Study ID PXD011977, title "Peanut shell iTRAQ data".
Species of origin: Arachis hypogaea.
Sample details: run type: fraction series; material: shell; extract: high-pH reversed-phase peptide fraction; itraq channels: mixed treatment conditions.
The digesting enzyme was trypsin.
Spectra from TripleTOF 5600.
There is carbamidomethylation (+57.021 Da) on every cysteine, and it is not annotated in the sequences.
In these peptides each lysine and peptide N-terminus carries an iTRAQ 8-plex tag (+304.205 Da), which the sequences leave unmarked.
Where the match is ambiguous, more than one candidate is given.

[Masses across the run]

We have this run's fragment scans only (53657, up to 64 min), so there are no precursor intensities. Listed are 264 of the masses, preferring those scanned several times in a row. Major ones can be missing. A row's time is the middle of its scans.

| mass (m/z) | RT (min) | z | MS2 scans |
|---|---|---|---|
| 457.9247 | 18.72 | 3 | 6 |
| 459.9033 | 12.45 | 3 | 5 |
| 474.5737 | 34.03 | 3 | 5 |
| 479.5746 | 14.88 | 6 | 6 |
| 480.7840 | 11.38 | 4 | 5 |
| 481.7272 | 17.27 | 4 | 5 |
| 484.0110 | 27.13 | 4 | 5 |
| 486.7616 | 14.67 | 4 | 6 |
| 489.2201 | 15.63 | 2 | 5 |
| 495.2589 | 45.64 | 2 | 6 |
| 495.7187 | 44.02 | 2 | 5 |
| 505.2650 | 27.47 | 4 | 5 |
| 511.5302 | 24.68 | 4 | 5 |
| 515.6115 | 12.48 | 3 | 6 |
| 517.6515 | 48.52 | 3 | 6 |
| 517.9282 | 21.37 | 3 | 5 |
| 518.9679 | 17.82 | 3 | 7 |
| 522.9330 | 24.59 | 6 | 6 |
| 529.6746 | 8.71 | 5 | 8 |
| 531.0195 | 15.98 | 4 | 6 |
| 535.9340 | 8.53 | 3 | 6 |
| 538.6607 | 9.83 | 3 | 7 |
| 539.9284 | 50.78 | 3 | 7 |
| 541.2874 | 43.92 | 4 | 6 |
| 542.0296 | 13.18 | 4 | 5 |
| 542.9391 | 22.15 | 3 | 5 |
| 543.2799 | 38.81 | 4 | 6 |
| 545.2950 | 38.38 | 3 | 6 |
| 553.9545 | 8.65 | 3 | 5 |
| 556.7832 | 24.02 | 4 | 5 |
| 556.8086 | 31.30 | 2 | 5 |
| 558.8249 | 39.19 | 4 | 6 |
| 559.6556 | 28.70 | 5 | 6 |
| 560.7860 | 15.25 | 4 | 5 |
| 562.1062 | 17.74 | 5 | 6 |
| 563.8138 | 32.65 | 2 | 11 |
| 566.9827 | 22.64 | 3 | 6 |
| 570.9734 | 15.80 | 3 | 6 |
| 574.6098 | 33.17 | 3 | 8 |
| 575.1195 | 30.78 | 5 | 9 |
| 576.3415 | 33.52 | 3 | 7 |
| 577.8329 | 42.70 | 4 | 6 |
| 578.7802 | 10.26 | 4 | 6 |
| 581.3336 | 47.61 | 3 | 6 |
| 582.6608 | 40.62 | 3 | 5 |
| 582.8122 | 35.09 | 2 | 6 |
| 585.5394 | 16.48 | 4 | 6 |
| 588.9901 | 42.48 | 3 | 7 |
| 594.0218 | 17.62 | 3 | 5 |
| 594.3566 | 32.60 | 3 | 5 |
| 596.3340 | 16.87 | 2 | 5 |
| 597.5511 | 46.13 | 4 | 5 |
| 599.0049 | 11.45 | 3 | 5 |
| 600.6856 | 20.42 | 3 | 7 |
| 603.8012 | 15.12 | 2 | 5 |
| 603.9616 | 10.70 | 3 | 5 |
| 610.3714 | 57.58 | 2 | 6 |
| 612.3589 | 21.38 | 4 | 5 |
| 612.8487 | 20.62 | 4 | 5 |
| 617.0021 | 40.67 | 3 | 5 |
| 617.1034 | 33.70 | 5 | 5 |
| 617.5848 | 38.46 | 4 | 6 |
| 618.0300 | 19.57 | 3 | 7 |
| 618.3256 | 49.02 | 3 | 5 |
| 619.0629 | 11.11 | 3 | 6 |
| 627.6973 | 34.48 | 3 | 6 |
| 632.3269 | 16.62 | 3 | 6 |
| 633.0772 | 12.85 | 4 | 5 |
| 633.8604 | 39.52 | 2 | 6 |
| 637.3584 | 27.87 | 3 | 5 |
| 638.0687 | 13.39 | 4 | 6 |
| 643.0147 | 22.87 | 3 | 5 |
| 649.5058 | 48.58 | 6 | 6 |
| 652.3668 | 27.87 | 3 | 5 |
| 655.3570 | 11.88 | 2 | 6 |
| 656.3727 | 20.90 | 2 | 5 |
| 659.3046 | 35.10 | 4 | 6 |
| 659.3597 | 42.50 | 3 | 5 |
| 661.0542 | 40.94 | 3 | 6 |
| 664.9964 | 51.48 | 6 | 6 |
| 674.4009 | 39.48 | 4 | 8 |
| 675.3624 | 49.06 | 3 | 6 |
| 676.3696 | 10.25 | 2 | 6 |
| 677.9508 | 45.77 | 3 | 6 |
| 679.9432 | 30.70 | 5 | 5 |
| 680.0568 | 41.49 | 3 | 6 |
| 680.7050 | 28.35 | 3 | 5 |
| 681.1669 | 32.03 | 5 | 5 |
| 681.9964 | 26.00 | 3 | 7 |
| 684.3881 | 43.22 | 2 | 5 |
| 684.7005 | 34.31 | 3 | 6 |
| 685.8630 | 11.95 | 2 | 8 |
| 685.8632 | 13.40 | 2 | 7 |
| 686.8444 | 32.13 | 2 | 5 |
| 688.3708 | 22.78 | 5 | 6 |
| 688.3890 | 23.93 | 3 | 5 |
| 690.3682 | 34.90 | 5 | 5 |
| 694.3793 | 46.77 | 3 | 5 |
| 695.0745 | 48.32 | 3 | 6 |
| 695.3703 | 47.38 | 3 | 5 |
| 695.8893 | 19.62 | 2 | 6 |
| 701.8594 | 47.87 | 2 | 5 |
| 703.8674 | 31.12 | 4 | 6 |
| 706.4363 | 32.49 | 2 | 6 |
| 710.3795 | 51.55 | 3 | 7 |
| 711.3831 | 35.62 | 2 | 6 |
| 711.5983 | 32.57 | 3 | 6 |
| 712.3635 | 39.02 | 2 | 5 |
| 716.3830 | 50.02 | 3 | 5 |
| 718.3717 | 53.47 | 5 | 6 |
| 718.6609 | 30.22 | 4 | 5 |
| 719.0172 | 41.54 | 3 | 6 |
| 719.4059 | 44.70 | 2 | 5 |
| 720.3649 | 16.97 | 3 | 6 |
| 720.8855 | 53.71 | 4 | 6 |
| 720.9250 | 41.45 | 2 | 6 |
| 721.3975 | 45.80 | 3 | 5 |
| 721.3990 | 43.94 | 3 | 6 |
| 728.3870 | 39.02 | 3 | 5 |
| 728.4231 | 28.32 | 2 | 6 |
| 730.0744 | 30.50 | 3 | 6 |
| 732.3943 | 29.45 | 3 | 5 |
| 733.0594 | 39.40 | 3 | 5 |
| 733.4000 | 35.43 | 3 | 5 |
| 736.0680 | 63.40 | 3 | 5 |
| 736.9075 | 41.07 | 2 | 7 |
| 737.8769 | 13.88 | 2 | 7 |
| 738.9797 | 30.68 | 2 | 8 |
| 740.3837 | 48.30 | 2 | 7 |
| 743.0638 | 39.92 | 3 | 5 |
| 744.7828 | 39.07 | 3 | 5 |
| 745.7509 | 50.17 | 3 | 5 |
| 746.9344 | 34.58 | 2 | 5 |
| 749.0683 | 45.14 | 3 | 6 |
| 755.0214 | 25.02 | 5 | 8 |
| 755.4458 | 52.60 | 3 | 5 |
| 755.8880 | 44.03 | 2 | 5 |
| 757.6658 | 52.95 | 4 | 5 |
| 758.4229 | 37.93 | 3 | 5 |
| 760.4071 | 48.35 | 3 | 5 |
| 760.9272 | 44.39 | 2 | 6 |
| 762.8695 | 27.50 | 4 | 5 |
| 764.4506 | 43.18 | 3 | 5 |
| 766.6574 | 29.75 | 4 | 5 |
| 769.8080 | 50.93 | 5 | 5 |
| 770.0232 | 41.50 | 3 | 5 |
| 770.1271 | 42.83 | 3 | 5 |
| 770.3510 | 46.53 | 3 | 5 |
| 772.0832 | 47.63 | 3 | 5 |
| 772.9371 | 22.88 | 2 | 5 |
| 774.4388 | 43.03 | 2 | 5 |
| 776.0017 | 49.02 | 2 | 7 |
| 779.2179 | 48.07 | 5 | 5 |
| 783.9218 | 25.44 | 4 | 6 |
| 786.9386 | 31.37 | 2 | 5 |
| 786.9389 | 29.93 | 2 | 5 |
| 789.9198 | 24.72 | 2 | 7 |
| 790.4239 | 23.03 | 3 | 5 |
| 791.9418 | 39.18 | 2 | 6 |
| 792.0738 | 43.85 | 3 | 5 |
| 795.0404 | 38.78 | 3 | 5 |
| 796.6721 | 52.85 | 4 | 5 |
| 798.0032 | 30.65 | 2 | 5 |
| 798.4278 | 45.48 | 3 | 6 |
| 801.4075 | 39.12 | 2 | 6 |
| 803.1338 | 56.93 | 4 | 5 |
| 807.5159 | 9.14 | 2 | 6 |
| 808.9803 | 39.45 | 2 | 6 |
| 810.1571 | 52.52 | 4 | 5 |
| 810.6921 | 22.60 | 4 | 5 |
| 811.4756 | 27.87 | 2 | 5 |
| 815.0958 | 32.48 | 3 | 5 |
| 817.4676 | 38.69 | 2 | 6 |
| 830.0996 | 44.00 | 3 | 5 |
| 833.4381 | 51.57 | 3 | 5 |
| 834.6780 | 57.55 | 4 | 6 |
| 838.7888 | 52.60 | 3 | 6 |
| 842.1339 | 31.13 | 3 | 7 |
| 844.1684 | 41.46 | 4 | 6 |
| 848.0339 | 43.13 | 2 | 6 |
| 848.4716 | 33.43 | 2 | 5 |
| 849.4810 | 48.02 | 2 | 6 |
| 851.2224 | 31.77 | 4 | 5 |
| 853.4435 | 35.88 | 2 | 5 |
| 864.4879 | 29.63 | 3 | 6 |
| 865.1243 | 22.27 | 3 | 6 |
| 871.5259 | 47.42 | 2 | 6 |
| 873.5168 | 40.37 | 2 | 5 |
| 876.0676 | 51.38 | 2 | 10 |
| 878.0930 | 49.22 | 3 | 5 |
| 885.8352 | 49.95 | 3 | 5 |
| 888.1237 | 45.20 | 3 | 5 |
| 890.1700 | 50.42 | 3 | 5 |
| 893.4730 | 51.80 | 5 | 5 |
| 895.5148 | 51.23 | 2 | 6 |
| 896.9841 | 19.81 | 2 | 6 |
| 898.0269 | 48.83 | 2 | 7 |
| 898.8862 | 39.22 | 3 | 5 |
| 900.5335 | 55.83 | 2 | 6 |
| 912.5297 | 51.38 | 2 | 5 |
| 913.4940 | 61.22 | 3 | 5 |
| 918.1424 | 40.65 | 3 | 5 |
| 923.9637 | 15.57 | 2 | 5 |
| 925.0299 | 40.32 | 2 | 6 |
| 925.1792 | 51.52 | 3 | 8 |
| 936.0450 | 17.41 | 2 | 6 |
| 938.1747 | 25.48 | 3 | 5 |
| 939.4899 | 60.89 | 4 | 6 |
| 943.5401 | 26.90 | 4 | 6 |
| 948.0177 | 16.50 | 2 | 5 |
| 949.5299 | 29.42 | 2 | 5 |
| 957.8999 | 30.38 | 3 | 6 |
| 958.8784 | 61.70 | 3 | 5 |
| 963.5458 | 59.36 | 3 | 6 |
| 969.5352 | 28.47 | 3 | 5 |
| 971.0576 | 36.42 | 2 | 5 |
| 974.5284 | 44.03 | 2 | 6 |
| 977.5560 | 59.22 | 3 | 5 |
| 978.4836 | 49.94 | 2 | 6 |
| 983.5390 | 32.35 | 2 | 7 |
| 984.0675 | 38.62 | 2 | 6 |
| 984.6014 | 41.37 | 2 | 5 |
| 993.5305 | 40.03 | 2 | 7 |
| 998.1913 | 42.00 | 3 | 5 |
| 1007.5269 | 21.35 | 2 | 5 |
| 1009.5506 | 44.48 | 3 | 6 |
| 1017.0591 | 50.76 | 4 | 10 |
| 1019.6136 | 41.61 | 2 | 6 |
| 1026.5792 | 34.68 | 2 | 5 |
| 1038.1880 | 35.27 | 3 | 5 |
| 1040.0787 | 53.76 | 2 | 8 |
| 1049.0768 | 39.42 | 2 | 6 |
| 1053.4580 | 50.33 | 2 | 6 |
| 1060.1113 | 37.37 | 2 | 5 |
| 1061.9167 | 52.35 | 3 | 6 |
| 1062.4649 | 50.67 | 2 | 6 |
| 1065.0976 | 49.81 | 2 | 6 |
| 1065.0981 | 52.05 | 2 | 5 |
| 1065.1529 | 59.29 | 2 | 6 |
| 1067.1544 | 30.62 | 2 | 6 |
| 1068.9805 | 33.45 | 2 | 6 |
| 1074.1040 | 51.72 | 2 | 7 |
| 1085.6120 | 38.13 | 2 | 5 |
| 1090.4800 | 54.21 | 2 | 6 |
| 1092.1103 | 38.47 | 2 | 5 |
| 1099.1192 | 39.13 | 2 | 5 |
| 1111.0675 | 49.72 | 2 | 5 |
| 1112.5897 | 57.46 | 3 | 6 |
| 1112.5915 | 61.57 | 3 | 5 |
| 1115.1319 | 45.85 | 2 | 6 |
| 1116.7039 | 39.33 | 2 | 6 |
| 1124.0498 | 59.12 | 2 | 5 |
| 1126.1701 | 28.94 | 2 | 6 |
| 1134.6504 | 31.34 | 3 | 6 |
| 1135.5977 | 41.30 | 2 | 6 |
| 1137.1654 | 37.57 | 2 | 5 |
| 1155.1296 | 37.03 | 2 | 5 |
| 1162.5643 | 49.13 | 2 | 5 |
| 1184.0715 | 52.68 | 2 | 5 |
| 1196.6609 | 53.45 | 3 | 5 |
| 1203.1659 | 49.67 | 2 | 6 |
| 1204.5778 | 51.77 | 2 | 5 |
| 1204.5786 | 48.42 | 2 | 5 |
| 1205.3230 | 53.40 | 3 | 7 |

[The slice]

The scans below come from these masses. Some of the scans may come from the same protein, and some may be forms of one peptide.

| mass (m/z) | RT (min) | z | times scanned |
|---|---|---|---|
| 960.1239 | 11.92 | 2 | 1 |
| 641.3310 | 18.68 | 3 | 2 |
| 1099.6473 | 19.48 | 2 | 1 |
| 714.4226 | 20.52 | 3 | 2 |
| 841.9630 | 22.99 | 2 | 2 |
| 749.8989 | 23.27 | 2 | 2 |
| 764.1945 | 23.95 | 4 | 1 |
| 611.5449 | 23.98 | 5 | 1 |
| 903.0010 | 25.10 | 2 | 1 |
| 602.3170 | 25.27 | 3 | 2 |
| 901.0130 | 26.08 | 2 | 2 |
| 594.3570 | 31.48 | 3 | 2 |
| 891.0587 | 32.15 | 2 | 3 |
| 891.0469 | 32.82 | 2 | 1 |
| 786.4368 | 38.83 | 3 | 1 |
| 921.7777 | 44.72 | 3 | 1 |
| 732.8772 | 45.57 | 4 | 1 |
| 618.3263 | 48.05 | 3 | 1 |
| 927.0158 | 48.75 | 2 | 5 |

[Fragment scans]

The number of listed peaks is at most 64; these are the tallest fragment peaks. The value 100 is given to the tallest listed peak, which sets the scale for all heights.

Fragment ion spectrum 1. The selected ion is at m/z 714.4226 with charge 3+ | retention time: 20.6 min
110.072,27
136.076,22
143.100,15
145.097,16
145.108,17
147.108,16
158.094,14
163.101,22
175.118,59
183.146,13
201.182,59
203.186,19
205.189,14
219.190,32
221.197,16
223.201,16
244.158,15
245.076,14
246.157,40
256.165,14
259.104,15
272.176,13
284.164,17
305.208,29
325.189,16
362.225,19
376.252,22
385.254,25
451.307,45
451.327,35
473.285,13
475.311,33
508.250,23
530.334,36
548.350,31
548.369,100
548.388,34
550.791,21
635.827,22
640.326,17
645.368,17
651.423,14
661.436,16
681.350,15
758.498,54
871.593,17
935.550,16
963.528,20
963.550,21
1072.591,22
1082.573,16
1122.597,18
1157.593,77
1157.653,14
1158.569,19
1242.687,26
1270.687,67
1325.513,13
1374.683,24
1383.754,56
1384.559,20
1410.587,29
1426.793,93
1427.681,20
Peak assignments: y1 at 451.33 | y2 at 548.37 | y4 at 758.50 | y5 at 871.59 | b5 at 963.53 | b6^2+ at 550.79 | b7 at 1157.59 | b8 at 1270.69 | b9 at 1383.75 | b6-H2O at 1082.57 | a8 at 1242.69 | Imm-H at 110.07
Proposed sequence: REPFEHGLLPIPK (prob. 99%)
Source protein: TBCC domain-containing protein 1 (Ahy_A06g026663, A0A445CL94)

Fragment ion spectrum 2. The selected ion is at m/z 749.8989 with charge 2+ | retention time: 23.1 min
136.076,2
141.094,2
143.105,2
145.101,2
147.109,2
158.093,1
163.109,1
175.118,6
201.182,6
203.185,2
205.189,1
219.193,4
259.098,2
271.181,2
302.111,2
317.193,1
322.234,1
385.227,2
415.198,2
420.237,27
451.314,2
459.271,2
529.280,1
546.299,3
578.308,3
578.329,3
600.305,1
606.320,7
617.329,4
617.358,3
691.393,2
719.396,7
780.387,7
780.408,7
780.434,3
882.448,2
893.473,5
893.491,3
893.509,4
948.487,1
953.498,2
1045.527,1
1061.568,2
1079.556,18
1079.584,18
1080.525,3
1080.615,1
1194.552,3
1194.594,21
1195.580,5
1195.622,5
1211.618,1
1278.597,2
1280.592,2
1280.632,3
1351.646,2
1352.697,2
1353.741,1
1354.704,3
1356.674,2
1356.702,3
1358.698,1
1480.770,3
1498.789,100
Peak assignments: y1 at 175.12 | y4 at 459.27 | y5 at 546.30 | y6 at 617.33 | y7 at 780.41 | y8 at 893.49 | y9 at 1079.56 | b1 at 420.24 | b2 at 606.32 | b3 at 719.40 | b5 at 953.50 | b8 at 1211.62 | y1-NH3 at 158.09 | y2-NH3 at 271.18 | y3-NH3 at 385.23 | y5-NH3 at 529.28 | y6-NH3 at 600.31 | y9-H2O at 1061.57 | b8-NH3 at 1194.55 | a2 at 578.33 | parent at 1498.79 | Imm-Y at 136.08
Proposed sequence: DWLYASGNIR (prob. 99%)
Source protein: TBCC domain-containing protein 1 (Ahy_A06g026663, A0A445CL94)

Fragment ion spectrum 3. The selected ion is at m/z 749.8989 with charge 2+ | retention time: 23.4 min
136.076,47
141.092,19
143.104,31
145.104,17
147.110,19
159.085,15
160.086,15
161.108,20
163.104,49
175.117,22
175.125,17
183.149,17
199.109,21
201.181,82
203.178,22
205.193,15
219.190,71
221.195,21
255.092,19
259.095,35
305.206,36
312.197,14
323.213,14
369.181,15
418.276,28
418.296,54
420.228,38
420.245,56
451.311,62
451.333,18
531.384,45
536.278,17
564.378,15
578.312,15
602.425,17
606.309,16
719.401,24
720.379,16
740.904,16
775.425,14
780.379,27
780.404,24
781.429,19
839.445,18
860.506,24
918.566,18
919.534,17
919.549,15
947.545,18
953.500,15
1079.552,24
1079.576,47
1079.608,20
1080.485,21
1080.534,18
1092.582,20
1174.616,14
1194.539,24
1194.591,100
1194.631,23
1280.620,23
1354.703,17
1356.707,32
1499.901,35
Same precursor as scan 2 and at about the same time. Shared peaks include scan 2's b1, b2, b3, b5, y1, y7 and y9.
Peak assignments: y1 at 175.12 | y7 at 780.40 | y9 at 1079.55 | b1 at 420.25 | b2 at 606.31 | b3 at 719.40 | b5 at 953.50 | b8-NH3 at 1194.59 | parent-H2O^2+ at 740.90 | Imm-Y at 136.08
Proposed sequence: DWLYASGNIR (prob. 95%)
Source protein: TBCC domain-containing protein 1 (Ahy_A06g026663, A0A445CL94)

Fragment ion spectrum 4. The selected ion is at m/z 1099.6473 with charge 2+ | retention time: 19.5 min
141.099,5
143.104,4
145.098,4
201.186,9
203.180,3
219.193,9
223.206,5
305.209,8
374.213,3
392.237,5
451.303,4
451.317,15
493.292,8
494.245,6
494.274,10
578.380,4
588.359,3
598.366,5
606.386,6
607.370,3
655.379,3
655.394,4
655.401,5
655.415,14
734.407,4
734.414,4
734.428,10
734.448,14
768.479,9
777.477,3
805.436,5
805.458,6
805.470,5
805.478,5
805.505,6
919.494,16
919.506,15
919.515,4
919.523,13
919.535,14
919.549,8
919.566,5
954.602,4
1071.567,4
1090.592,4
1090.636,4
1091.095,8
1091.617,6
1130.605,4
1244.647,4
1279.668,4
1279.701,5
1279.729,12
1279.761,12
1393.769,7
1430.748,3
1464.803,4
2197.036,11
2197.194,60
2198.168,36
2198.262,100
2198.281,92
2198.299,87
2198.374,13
Peak assignments: y1 at 451.32 | y3 at 655.42 | y4 at 768.48 | y6 at 954.60 | y9 at 1279.73 | y10 at 1393.77 | y11 at 1464.80 | b2 at 493.29 | b4 at 734.43 | b5 at 805.47 | b6 at 919.52 | b8 at 1130.61 | b9 at 1244.65 | b11 at 1430.75 | b3-H2O at 588.36 | a3 at 578.38 | a5 at 777.48 | parent-NH3^2+ at 1091.10
Proposed sequence: STLQANPNNSVIGFK (prob. 99%)
Source protein: phosphoribosylformylglycinamidine synthase (Ahy_A08g040231, A0A445BYL8)

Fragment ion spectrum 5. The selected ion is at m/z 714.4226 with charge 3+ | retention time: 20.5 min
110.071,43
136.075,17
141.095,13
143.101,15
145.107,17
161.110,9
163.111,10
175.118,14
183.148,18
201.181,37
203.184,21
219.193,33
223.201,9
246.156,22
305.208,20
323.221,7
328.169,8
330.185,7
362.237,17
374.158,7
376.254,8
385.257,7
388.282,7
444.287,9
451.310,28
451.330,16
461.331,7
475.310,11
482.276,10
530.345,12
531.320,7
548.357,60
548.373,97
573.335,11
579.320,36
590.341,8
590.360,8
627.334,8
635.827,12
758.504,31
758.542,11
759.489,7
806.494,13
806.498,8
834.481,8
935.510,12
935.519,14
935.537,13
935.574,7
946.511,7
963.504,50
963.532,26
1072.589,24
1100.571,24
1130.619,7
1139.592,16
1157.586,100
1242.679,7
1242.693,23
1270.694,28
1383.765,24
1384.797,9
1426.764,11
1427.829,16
The same precursor as scan 1 and at about the same time. Recurring here: scan 1's b5, b7, b8, b9, y2 and y4.
Peak assignments: y1 at 451.31 | y2 at 548.37 | y4 at 758.50 | b2 at 590.36 | b4 at 834.48 | b5 at 963.53 | b6 at 1100.57 | b7 at 1157.59 | b8 at 1270.69 | b9 at 1383.77 | b2-NH3 at 573.34 | b5-NH3 at 946.51 | b7-H2O at 1139.59 | b8-NH3^2+ at 627.33 | a6 at 1072.59 | a8 at 1242.69 | Imm-H at 110.07
Proposed sequence: REPFEHGLLPIPK (prob. 99%)
Source protein: TBCC domain-containing protein 1 (Ahy_A06g026663, A0A445CL94)

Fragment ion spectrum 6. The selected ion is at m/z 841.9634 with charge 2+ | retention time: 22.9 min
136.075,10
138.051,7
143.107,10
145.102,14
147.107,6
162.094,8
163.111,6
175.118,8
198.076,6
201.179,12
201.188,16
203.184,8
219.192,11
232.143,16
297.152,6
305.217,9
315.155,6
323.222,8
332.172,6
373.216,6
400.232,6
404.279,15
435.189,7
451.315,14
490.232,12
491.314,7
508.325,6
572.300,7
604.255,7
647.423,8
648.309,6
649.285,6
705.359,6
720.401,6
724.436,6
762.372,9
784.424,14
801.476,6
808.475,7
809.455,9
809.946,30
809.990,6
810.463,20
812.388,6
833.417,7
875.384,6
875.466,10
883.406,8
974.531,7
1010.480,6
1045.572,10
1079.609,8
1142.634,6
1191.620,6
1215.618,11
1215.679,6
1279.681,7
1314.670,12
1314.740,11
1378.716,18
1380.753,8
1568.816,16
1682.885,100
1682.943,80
Peak assignments: y1 at 175.12 | y2 at 232.14 | y7 at 705.36 | y8 at 762.37 | y9 at 875.47 | y10 at 974.53 | y11 at 1045.57 | b1 at 404.28 | b2 at 491.31 | b8 at 1079.61
Proposed sequence: VSM[Oxidation]AVIGTISGDGR (prob. 90%)
Source protein: phosphoribosylformylglycinamidine synthase (Ahy_A08g040231, A0A445BYL8)

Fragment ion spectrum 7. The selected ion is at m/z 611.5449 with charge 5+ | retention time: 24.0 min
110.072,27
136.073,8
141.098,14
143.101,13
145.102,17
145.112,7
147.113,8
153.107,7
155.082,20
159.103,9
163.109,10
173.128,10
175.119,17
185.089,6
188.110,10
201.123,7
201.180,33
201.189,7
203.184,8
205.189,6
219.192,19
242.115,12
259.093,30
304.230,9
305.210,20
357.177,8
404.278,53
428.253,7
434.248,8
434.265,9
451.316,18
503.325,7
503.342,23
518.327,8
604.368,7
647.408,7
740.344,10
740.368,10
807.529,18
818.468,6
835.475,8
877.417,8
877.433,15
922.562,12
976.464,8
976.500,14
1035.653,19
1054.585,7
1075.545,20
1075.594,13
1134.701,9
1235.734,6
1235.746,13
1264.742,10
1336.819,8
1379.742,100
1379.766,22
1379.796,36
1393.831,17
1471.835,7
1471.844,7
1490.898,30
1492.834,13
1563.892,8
Peak assignments: y1 at 175.12 | y4 at 807.53 | y5 at 922.56 | y6 at 1035.65 | y6^2+ at 518.33 | y7 at 1134.70 | y8 at 1235.75 | y9 at 1336.82 | y10 at 1393.83 | y11 at 1490.90 | b1 at 404.28 | b2 at 503.34 | b6 at 1054.59 | b8 at 1264.74 | b9 at 1379.77 | b10 at 1492.83 | b11 at 1563.89 | int PGTT at 357.18 | Imm-H at 110.07
Proposed sequence: VVHEREPLDIAPGTTVIDSLKR (prob. 99%)
Source protein: phosphoribosylformylglycinamidine synthase (Ahy_A08g040231, A0A445BYL8)

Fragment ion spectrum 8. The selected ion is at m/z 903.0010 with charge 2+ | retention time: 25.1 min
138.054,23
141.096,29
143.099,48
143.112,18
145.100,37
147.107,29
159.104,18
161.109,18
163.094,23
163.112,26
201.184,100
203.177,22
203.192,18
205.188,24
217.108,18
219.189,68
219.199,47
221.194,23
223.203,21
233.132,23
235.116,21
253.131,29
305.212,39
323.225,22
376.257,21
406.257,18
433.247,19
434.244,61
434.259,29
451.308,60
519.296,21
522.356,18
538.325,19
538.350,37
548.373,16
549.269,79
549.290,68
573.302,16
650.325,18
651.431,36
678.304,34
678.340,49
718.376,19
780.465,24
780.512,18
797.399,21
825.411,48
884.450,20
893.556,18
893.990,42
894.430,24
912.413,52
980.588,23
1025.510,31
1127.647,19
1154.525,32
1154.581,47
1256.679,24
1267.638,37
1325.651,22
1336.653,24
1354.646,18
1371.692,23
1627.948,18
Peak assignments: y1 at 451.31 | y2 at 538.35 | y3 at 651.43 | y4 at 780.47 | y5 at 893.56 | y6 at 980.59 | y7 at 1127.65 | y8 at 1256.68 | b1 at 434.26 | b2 at 549.29 | b5 at 912.41 | b6 at 1025.51 | b7 at 1154.53 | b8 at 1267.64 | b9 at 1354.65 | b5-H2O at 894.43 | b9-H2O at 1336.65 | a1 at 406.26 | a3 at 650.33 | parent-H2O^2+ at 893.99 | whole tag at 305.21
Proposed sequence: EDEFSLELSK (prob. 99%)
Source protein: Glycerol-3-phosphate acyltransferase RAM2 (Ahy_B09g098433, A0A444XR76)

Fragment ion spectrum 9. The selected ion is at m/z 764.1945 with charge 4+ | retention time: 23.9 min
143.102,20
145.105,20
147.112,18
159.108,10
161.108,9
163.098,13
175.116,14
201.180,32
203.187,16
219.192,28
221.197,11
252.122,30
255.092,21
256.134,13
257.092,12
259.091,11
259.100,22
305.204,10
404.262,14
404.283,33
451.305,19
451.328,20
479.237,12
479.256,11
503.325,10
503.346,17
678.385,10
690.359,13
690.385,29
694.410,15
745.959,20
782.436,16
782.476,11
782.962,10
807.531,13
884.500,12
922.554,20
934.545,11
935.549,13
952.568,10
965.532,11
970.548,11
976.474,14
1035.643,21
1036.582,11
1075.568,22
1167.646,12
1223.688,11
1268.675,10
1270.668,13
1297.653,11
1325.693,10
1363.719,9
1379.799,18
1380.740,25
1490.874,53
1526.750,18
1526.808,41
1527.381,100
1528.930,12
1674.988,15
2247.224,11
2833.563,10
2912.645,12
Same neutral mass as scan 7, in a different charge state and at about the same time. Shared peaks include scan 7's b1, b2, y1, y4, y5, y6 and y11.
Peak assignments: y1 at 175.12 | y4 at 807.53 | y4^2+ at 404.26 | y5 at 922.55 | y6 at 1035.64 | y11 at 1490.87 | y11^2+ at 745.96 | y13 at 1674.99 | b1 at 404.28 | b2 at 503.35 | b9^2+ at 690.39 | b11^2+ at 782.44 | b18 at 2247.22 | b19^2+ at 1167.65 | b6-H2O at 1036.58 | parent^2+ at 1527.38
Proposed sequence: VVHEREPLDIAPGTTVIDSLKR (prob. 90%)
Source protein: phosphoribosylformylglycinamidine synthase (Ahy_A08g040231, A0A445BYL8)

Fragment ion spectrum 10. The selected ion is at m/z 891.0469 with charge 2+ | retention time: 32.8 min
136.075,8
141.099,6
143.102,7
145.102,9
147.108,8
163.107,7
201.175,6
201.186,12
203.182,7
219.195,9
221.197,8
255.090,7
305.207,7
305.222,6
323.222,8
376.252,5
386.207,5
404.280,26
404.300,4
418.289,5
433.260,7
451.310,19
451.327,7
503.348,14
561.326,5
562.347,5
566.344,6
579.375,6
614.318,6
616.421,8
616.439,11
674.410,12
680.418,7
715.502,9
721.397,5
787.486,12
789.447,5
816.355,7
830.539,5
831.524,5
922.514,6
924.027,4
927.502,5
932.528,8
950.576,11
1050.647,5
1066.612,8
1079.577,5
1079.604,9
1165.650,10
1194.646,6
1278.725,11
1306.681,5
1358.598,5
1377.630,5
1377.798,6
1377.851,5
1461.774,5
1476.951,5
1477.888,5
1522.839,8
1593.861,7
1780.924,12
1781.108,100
Peak assignments: y1 at 451.31 | y2 at 579.38 | y3 at 680.42 | y7 at 1066.61 | y8 at 1165.65 | y10 at 1377.85 | b1 at 404.28 | b2 at 503.35 | b3 at 616.44 | b4 at 715.50 | b5 at 830.54 | y2-NH3 at 562.35
Proposed sequence: VVLVDSLATQK (prob. 99%)
Source protein: phosphoribosylformylglycinamidine synthase (Ahy_A08g040231, A0A445BYL8)

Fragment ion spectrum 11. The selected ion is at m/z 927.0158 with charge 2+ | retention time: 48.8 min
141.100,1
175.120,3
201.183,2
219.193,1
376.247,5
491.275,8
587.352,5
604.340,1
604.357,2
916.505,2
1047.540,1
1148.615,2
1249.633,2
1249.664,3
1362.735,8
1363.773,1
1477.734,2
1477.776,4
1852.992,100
Peak assignments: y1 at 175.12 | y5 at 587.35 | y8 at 916.51 | y9 at 1047.54 | y10 at 1148.62 | y11 at 1249.63 | y12 at 1362.74 | y13 at 1477.78 | b1 at 376.25 | b2 at 491.28 | b3 at 604.36 | parent at 1852.99
Proposed sequence: ADLTTMSIEGLLER (prob. 99%)
Source protein: threonine--tRNA ligase (Ahy_B05g078269, A0A444Z6Q5)

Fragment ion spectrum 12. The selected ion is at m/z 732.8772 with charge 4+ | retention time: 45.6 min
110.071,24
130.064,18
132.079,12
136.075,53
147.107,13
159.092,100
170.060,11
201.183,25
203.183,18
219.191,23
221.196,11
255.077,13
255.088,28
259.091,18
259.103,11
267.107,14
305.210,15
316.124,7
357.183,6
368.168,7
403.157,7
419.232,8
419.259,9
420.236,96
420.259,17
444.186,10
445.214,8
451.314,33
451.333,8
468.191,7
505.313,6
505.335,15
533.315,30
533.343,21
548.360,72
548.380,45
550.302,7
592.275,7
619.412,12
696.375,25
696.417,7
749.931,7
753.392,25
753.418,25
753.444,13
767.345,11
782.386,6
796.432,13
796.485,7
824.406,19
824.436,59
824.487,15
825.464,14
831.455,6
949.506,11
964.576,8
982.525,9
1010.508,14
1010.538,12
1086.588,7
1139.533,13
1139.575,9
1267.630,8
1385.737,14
Peak assignments: y1 at 451.31 | y2 at 548.38 | y3 at 619.41 | y7 at 1086.59 | y10 at 1385.74 | y12^2+ at 831.46 | b1 at 420.24 | b2 at 533.32 | b3 at 696.38 | b4 at 753.42 | b5 at 824.44 | b6 at 1010.54 | b7 at 1139.58 | b8 at 1267.63 | a2 at 505.34 | int WEQ at 444.19 | Imm-H at 110.07 | Imm-Y at 136.08 | Imm-W at 159.09
Proposed sequence: DIYGAWEQYLGLEHTDNAPK (prob. 99%)
Source protein: Glycerol-3-phosphate acyltransferase RAM2 (Ahy_B09g098433, A0A444XR76)

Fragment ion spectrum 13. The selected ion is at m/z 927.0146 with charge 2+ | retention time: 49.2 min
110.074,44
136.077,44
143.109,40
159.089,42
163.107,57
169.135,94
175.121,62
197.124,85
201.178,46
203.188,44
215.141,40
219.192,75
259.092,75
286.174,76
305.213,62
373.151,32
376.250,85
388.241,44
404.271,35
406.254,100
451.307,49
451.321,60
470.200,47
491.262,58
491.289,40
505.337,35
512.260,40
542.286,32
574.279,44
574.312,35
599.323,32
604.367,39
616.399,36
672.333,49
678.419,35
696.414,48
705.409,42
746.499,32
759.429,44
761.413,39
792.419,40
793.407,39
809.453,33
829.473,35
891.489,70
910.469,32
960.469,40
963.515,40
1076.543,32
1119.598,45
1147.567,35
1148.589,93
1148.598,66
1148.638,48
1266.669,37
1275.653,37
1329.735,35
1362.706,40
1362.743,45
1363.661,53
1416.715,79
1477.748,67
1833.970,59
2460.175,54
Same precursor as scan 11 and at about the same time. Shared peaks include that scan's b1, b3, y1, y10, y12 and y13.
Peak assignments: y1 at 175.12 | y7 at 829.47 | y10 at 1148.60 | y12 at 1362.74 | y13 at 1477.75 | b1 at 376.25 | b3 at 604.37 | b4 at 705.41 | b9 at 1266.67 | b8-H2O at 1119.60 | whole tag at 305.21
Proposed sequence: ADLTTMSIEGLLER (prob. 99%)
Source protein: threonine--tRNA ligase (Ahy_B05g078269, A0A444Z6Q5)

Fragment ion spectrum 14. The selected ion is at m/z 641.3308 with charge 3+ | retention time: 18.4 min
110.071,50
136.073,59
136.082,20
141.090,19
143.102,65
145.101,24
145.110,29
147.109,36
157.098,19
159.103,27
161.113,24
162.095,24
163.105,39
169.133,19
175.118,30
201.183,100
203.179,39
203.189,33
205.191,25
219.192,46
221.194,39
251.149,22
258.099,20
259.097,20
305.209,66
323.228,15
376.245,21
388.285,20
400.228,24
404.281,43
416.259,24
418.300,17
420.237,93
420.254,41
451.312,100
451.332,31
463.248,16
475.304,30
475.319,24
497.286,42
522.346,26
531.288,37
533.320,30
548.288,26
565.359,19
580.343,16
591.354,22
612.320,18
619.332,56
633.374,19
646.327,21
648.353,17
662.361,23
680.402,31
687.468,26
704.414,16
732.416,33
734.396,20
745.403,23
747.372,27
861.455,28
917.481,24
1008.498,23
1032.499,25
Peak assignments: y1 at 451.31 | y2 at 565.36 | b1 at 420.24 | b2 at 548.29 | b3 at 619.33 | b4 at 732.42 | b5 at 861.46 | b6 at 1008.50 | whole tag at 305.21
Proposed sequence: DQALEM[Oxidation]FSDNK (prob. 99%)
Source protein: threonine--tRNA ligase (Ahy_B05g078269, A0A444Z6Q5)

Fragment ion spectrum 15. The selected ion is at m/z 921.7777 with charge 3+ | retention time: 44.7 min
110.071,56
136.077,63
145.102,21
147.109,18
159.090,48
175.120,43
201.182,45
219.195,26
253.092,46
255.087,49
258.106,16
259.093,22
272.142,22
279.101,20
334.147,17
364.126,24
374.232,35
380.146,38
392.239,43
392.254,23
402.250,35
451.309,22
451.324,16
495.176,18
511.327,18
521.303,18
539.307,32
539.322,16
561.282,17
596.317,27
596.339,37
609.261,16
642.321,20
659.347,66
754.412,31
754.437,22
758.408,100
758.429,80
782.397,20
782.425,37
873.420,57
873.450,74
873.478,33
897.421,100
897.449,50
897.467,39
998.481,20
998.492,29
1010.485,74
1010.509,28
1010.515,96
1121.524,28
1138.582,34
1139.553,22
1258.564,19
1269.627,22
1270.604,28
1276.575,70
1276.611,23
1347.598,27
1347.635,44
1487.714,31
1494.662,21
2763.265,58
Peak assignments: y1 at 175.12 | y3 at 402.25 | y5 at 659.35 | y6 at 758.41 | y7 at 873.45 | y8 at 1010.51 | y9 at 1138.58 | y12 at 1487.71 | b1 at 392.24 | b2 at 539.31 | b3 at 596.34 | b4 at 782.43 | b5 at 897.45 | b6 at 998.49 | b8 at 1276.58 | b9 at 1347.60 | b10 at 1494.66 | y5-NH3 at 642.32 | y9-NH3 at 1121.52 | b2-H2O at 521.30 | b8-H2O at 1258.56 | a2 at 511.33 | int HD at 253.09 | int YD at 279.10 | int DTY at 380.15 | int DTYD at 495.18 | Imm-H at 110.07 | Imm-Y at 136.08 | Imm-W at 159.09
Proposed sequence: SFGWDTYDAFMQHDVQELNR (prob. 99%)
Source protein: Glycerol-3-phosphate acyltransferase RAM2 (Ahy_B09g098433, A0A444XR76)

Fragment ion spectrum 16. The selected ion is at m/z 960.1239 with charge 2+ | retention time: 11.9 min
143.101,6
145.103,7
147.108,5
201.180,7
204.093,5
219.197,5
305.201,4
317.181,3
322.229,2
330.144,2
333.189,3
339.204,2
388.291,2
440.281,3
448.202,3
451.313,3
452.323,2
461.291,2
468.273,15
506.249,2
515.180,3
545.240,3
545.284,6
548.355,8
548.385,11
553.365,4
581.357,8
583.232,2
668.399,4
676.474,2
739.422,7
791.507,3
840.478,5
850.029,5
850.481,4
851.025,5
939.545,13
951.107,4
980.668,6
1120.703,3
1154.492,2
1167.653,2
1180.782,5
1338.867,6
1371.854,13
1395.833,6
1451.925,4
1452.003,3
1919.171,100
Peak assignments: y1 at 451.31 | y3 at 980.67 | y5 at 1180.78 | y7 at 1338.87 | y8 at 1451.93 | b1 at 468.27 | b2 at 581.36 | b3 at 668.40 | b4 at 739.42 | b5 at 840.48 | b6 at 939.55 | b7 at 1371.85 | a1 at 440.28 | a2 at 553.37 | parent-H2O^2+ at 951.11
Proposed sequence: YLSATVKPK (prob. 99%)
Source protein: phosphoribosylformylglycinamidine synthase (Ahy_A08g040231, A0A445BYL8)

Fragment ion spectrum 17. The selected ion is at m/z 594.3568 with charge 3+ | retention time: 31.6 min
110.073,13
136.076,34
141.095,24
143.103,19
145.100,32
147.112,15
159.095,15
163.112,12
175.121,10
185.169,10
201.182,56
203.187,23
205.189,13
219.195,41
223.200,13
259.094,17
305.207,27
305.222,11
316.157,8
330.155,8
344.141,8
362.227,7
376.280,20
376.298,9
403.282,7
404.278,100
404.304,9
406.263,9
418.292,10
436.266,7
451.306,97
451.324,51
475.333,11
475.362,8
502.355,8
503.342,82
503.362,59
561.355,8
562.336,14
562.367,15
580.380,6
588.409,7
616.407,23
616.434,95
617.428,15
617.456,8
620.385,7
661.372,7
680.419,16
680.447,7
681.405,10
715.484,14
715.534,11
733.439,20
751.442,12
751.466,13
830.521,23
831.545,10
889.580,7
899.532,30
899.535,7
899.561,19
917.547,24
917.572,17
The same neutral mass as scan 10, in a different charge state. Recurring here: that scan's b1, b2, b3, b5 and y3.
Peak assignments: y1 at 451.32 | y3 at 680.42 | y4 at 751.47 | b1 at 404.28 | b2 at 503.34 | b3 at 616.43 | b5 at 830.52 | b6 at 917.57 | y4-H2O at 733.44 | b6-H2O at 899.56 | a1 at 376.28 | a2 at 475.36
Proposed sequence: VVLVDSLATQK (prob. 99%)
Source protein: phosphoribosylformylglycinamidine synthase (Ahy_A08g040231, A0A445BYL8)

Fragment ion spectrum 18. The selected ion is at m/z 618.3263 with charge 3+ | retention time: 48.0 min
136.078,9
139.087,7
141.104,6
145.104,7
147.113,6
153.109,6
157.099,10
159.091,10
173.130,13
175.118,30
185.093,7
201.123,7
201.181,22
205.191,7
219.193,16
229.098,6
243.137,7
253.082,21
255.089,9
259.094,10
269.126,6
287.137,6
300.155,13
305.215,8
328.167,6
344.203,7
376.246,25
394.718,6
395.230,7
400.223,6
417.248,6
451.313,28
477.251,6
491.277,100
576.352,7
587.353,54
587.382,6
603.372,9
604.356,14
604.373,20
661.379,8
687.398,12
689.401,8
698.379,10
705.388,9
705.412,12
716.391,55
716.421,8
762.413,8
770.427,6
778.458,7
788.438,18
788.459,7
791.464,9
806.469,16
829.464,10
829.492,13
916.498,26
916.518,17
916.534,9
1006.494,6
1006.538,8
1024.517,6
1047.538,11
Same neutral mass as scan 13, at another charge. Recurring here: scan 13's b1, b3, b4, y1 and y7.
Peak assignments: y1 at 175.12 | y3 at 417.25 | y5 at 587.35 | y6 at 716.39 | y7 at 829.46 | y8 at 916.52 | y9 at 1047.54 | b1 at 376.25 | b2 at 491.28 | b3 at 604.36 | b4 at 705.41 | b5 at 806.47 | b7 at 1024.52 | y2-NH3 at 287.14 | y3-NH3 at 400.22 | y6-H2O at 698.38 | b4-H2O at 687.40 | b5-H2O at 788.44 | b7-H2O at 1006.54 | a5 at 778.46 | int SI-CO at 173.13 | int SI at 201.12 | int IEG at 300.16
Proposed sequence: ADLTTMSIEGLLER (prob. 99%)
Source protein: threonine--tRNA ligase (Ahy_B05g078269, A0A444Z6Q5)

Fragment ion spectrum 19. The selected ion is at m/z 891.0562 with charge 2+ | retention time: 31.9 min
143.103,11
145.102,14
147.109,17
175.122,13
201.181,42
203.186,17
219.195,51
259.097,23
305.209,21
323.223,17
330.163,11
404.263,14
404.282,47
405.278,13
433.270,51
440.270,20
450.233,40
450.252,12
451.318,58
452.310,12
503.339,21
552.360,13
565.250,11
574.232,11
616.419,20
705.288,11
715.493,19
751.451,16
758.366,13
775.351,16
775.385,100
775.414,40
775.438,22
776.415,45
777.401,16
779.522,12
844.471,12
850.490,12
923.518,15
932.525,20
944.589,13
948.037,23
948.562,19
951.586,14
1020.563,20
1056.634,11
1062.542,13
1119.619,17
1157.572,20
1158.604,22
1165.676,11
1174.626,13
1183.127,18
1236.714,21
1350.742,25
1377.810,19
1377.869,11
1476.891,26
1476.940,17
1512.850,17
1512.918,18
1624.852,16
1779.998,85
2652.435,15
The same precursor as scan 10. Recurring here: scan 10's b1, b4 and y1.
Peak assignments: y1 at 451.32 | y4 at 751.45 | y6 at 951.59 | y8 at 1165.68 | y10 at 1377.81 | b1 at 404.28 | b4 at 715.49
Proposed sequence: VVLVDSLATQK (prob. 90%)
Source protein: phosphoribosylformylglycinamidine synthase (Ahy_A08g040231, A0A445BYL8)

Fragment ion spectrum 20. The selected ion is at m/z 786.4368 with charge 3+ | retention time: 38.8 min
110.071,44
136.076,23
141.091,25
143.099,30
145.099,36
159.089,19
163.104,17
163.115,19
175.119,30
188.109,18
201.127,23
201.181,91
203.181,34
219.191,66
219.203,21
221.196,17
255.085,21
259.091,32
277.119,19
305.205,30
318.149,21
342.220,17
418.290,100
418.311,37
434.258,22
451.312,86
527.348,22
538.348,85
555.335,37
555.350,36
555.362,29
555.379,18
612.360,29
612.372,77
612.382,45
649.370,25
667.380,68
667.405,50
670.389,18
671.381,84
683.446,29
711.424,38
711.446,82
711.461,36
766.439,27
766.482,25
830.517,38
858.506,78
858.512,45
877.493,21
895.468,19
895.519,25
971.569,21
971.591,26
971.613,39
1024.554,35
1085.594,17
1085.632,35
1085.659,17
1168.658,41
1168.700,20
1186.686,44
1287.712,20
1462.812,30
Peak assignments: y1 at 451.31 | y2 at 538.35 | y3 at 667.41 | y5 at 895.52 | y6 at 1024.55 | b1 at 418.29 | b2 at 555.35 | b3 at 612.37 | b4 at 711.45 | b5 at 858.51 | b6 at 971.59 | b7 at 1085.63 | b8 at 1186.69 | b9^2+ at 667.38 | b10 at 1462.81 | y3-H2O at 649.37 | y5-H2O at 877.49 | b8-H2O at 1168.66 | a4 at 683.45 | a5 at 830.52 | int EE at 259.09 | int FE at 277.12 | Imm-H at 110.07
Proposed sequence: LHGVFLNTFEEVESK (prob. 99%)
Source protein: Glycosyltransferase (Ahy_B05g077196, A0A444Z4G9)

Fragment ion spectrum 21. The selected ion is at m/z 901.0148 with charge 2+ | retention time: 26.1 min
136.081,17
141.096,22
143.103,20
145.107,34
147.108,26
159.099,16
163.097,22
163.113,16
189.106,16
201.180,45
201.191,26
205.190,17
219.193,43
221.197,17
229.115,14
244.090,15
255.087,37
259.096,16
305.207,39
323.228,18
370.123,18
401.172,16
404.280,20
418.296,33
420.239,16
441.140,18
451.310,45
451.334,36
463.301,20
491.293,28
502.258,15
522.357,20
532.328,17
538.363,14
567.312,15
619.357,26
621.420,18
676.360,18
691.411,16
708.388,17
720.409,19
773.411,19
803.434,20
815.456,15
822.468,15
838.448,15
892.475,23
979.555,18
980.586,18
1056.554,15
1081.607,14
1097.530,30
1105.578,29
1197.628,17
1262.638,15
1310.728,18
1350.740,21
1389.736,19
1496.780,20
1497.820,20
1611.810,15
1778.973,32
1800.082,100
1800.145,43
Peak assignments: y1 at 451.31 | y2 at 522.36 | y3 at 621.42 | y6 at 980.59 | y7 at 1081.61 | y9 at 1310.73 | b1 at 491.29 | b2 at 619.36 | b3 at 720.41 | b4-H2O at 803.43 | b8-NH3 at 1262.64 | a1 at 463.30
Proposed sequence: WQTTPFDVAK (prob. 99%)
Source protein: threonine--tRNA ligase (Ahy_B05g078269, A0A444Z6Q5)

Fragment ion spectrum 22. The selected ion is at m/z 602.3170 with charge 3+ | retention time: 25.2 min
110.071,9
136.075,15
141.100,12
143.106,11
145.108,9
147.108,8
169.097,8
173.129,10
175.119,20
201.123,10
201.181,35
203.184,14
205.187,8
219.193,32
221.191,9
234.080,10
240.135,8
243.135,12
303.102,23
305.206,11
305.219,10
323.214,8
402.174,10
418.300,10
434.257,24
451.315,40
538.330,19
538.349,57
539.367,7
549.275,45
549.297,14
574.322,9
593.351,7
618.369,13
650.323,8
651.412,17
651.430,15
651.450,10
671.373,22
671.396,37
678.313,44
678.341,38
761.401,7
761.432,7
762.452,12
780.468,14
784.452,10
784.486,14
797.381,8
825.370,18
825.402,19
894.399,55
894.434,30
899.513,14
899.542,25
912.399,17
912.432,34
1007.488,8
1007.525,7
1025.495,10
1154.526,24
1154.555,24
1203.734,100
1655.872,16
The same neutral mass as scan 8, in a different charge state and at about the same time. Shared peaks include that scan's b1, b5, b6, y1, y2, y3 and y4.
Peak assignments: y1 at 451.32 | y2 at 538.35 | y3 at 651.43 | y4 at 780.47 | b1 at 434.26 | b2 at 549.28 | b3 at 678.31 | b4 at 825.40 | b5 at 912.43 | b6 at 1025.50 | b7 at 1154.56 | y4-H2O at 762.45 | b5-H2O at 894.40 | b6-H2O at 1007.49 | a3 at 650.32
Proposed sequence: EDEFSLELSK (prob. 99%)
Source protein: Glycerol-3-phosphate acyltransferase RAM2 (Ahy_B09g098433, A0A444XR76)

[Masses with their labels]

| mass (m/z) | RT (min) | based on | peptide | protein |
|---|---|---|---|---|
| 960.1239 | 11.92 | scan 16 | YLSATVKPK | phosphoribosylformylglycinamidine synthase (A0A445BYL8) |
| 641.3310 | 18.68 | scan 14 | DQALEM[Oxidation]FSDNK | threonine--tRNA ligase (A0A444Z6Q5) |
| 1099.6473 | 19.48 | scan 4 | STLQANPNNSVIGFK | phosphoribosylformylglycinamidine synthase (A0A445BYL8) |
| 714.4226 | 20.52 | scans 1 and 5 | REPFEHGLLPIPK | TBCC domain-containing protein 1 (A0A445CL94) |
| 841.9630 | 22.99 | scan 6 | VSM[Oxidation]AVIGTISGDGR | phosphoribosylformylglycinamidine synthase (A0A445BYL8) |
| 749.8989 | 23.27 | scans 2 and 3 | DWLYASGNIR | TBCC domain-containing protein 1 (A0A445CL94) |
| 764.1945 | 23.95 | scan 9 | VVHEREPLDIAPGTTVIDSLKR | phosphoribosylformylglycinamidine synthase (A0A445BYL8) |
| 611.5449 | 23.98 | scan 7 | VVHEREPLDIAPGTTVIDSLKR | phosphoribosylformylglycinamidine synthase (A0A445BYL8) |
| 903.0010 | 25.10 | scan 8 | EDEFSLELSK | Glycerol-3-phosphate acyltransferase RAM2 (A0A444XR76) |
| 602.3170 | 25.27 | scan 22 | EDEFSLELSK | Glycerol-3-phosphate acyltransferase RAM2 (A0A444XR76) |
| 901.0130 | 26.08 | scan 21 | WQTTPFDVAK | threonine--tRNA ligase (A0A444Z6Q5) |
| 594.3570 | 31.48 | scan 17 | VVLVDSLATQK | phosphoribosylformylglycinamidine synthase (A0A445BYL8) |
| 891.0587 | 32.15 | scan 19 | VVLVDSLATQK | phosphoribosylformylglycinamidine synthase (A0A445BYL8) |
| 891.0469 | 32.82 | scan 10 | VVLVDSLATQK | phosphoribosylformylglycinamidine synthase (A0A445BYL8) |
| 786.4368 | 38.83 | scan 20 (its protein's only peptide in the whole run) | LHGVFLNTFEEVESK | Glycosyltransferase (A0A444Z4G9) (rests on one peptide) |
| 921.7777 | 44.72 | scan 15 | SFGWDTYDAFMQHDVQELNR | Glycerol-3-phosphate acyltransferase RAM2 (A0A444XR76) |
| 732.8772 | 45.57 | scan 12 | DIYGAWEQYLGLEHTDNAPK | Glycerol-3-phosphate acyltransferase RAM2 (A0A444XR76) |
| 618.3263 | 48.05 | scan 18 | ADLTTMSIEGLLER | threonine--tRNA ligase (A0A444Z6Q5) |
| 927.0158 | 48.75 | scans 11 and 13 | ADLTTMSIEGLLER | threonine--tRNA ligase (A0A444Z6Q5) |

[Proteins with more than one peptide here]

- Scans 1, 2, 3 and 5: 2 peptides of TBCC domain-containing protein 1 (Ahy_A06g026663, A0A445CL94). These scans cover residues 22-34 and 539-548 of its 556 residues.
- Scans 4, 6, 7, 9, 10, 16, 17 and 19: 5 peptides of phosphoribosylformylglycinamidine synthase (Ahy_A08g040231, A0A445BYL8). These scans cover residues 382-396, 709-733, 767-788 and 1172-1180 of its 1448 residues.
- Scans 8, 12, 15 and 22: 3 peptides of Glycerol-3-phosphate acyltransferase RAM2 (Ahy_B09g098433, A0A444XR76). These scans cover residues 261-280, 806-815 and 1069-1088 of its 1629 residues.
- Scans 11, 13, 14, 18 and 21: 3 peptides of threonine--tRNA ligase (Ahy_B05g078269, A0A444Z6Q5). These scans cover residues 93-102, 221-231 and 690-703 of its 712 residues.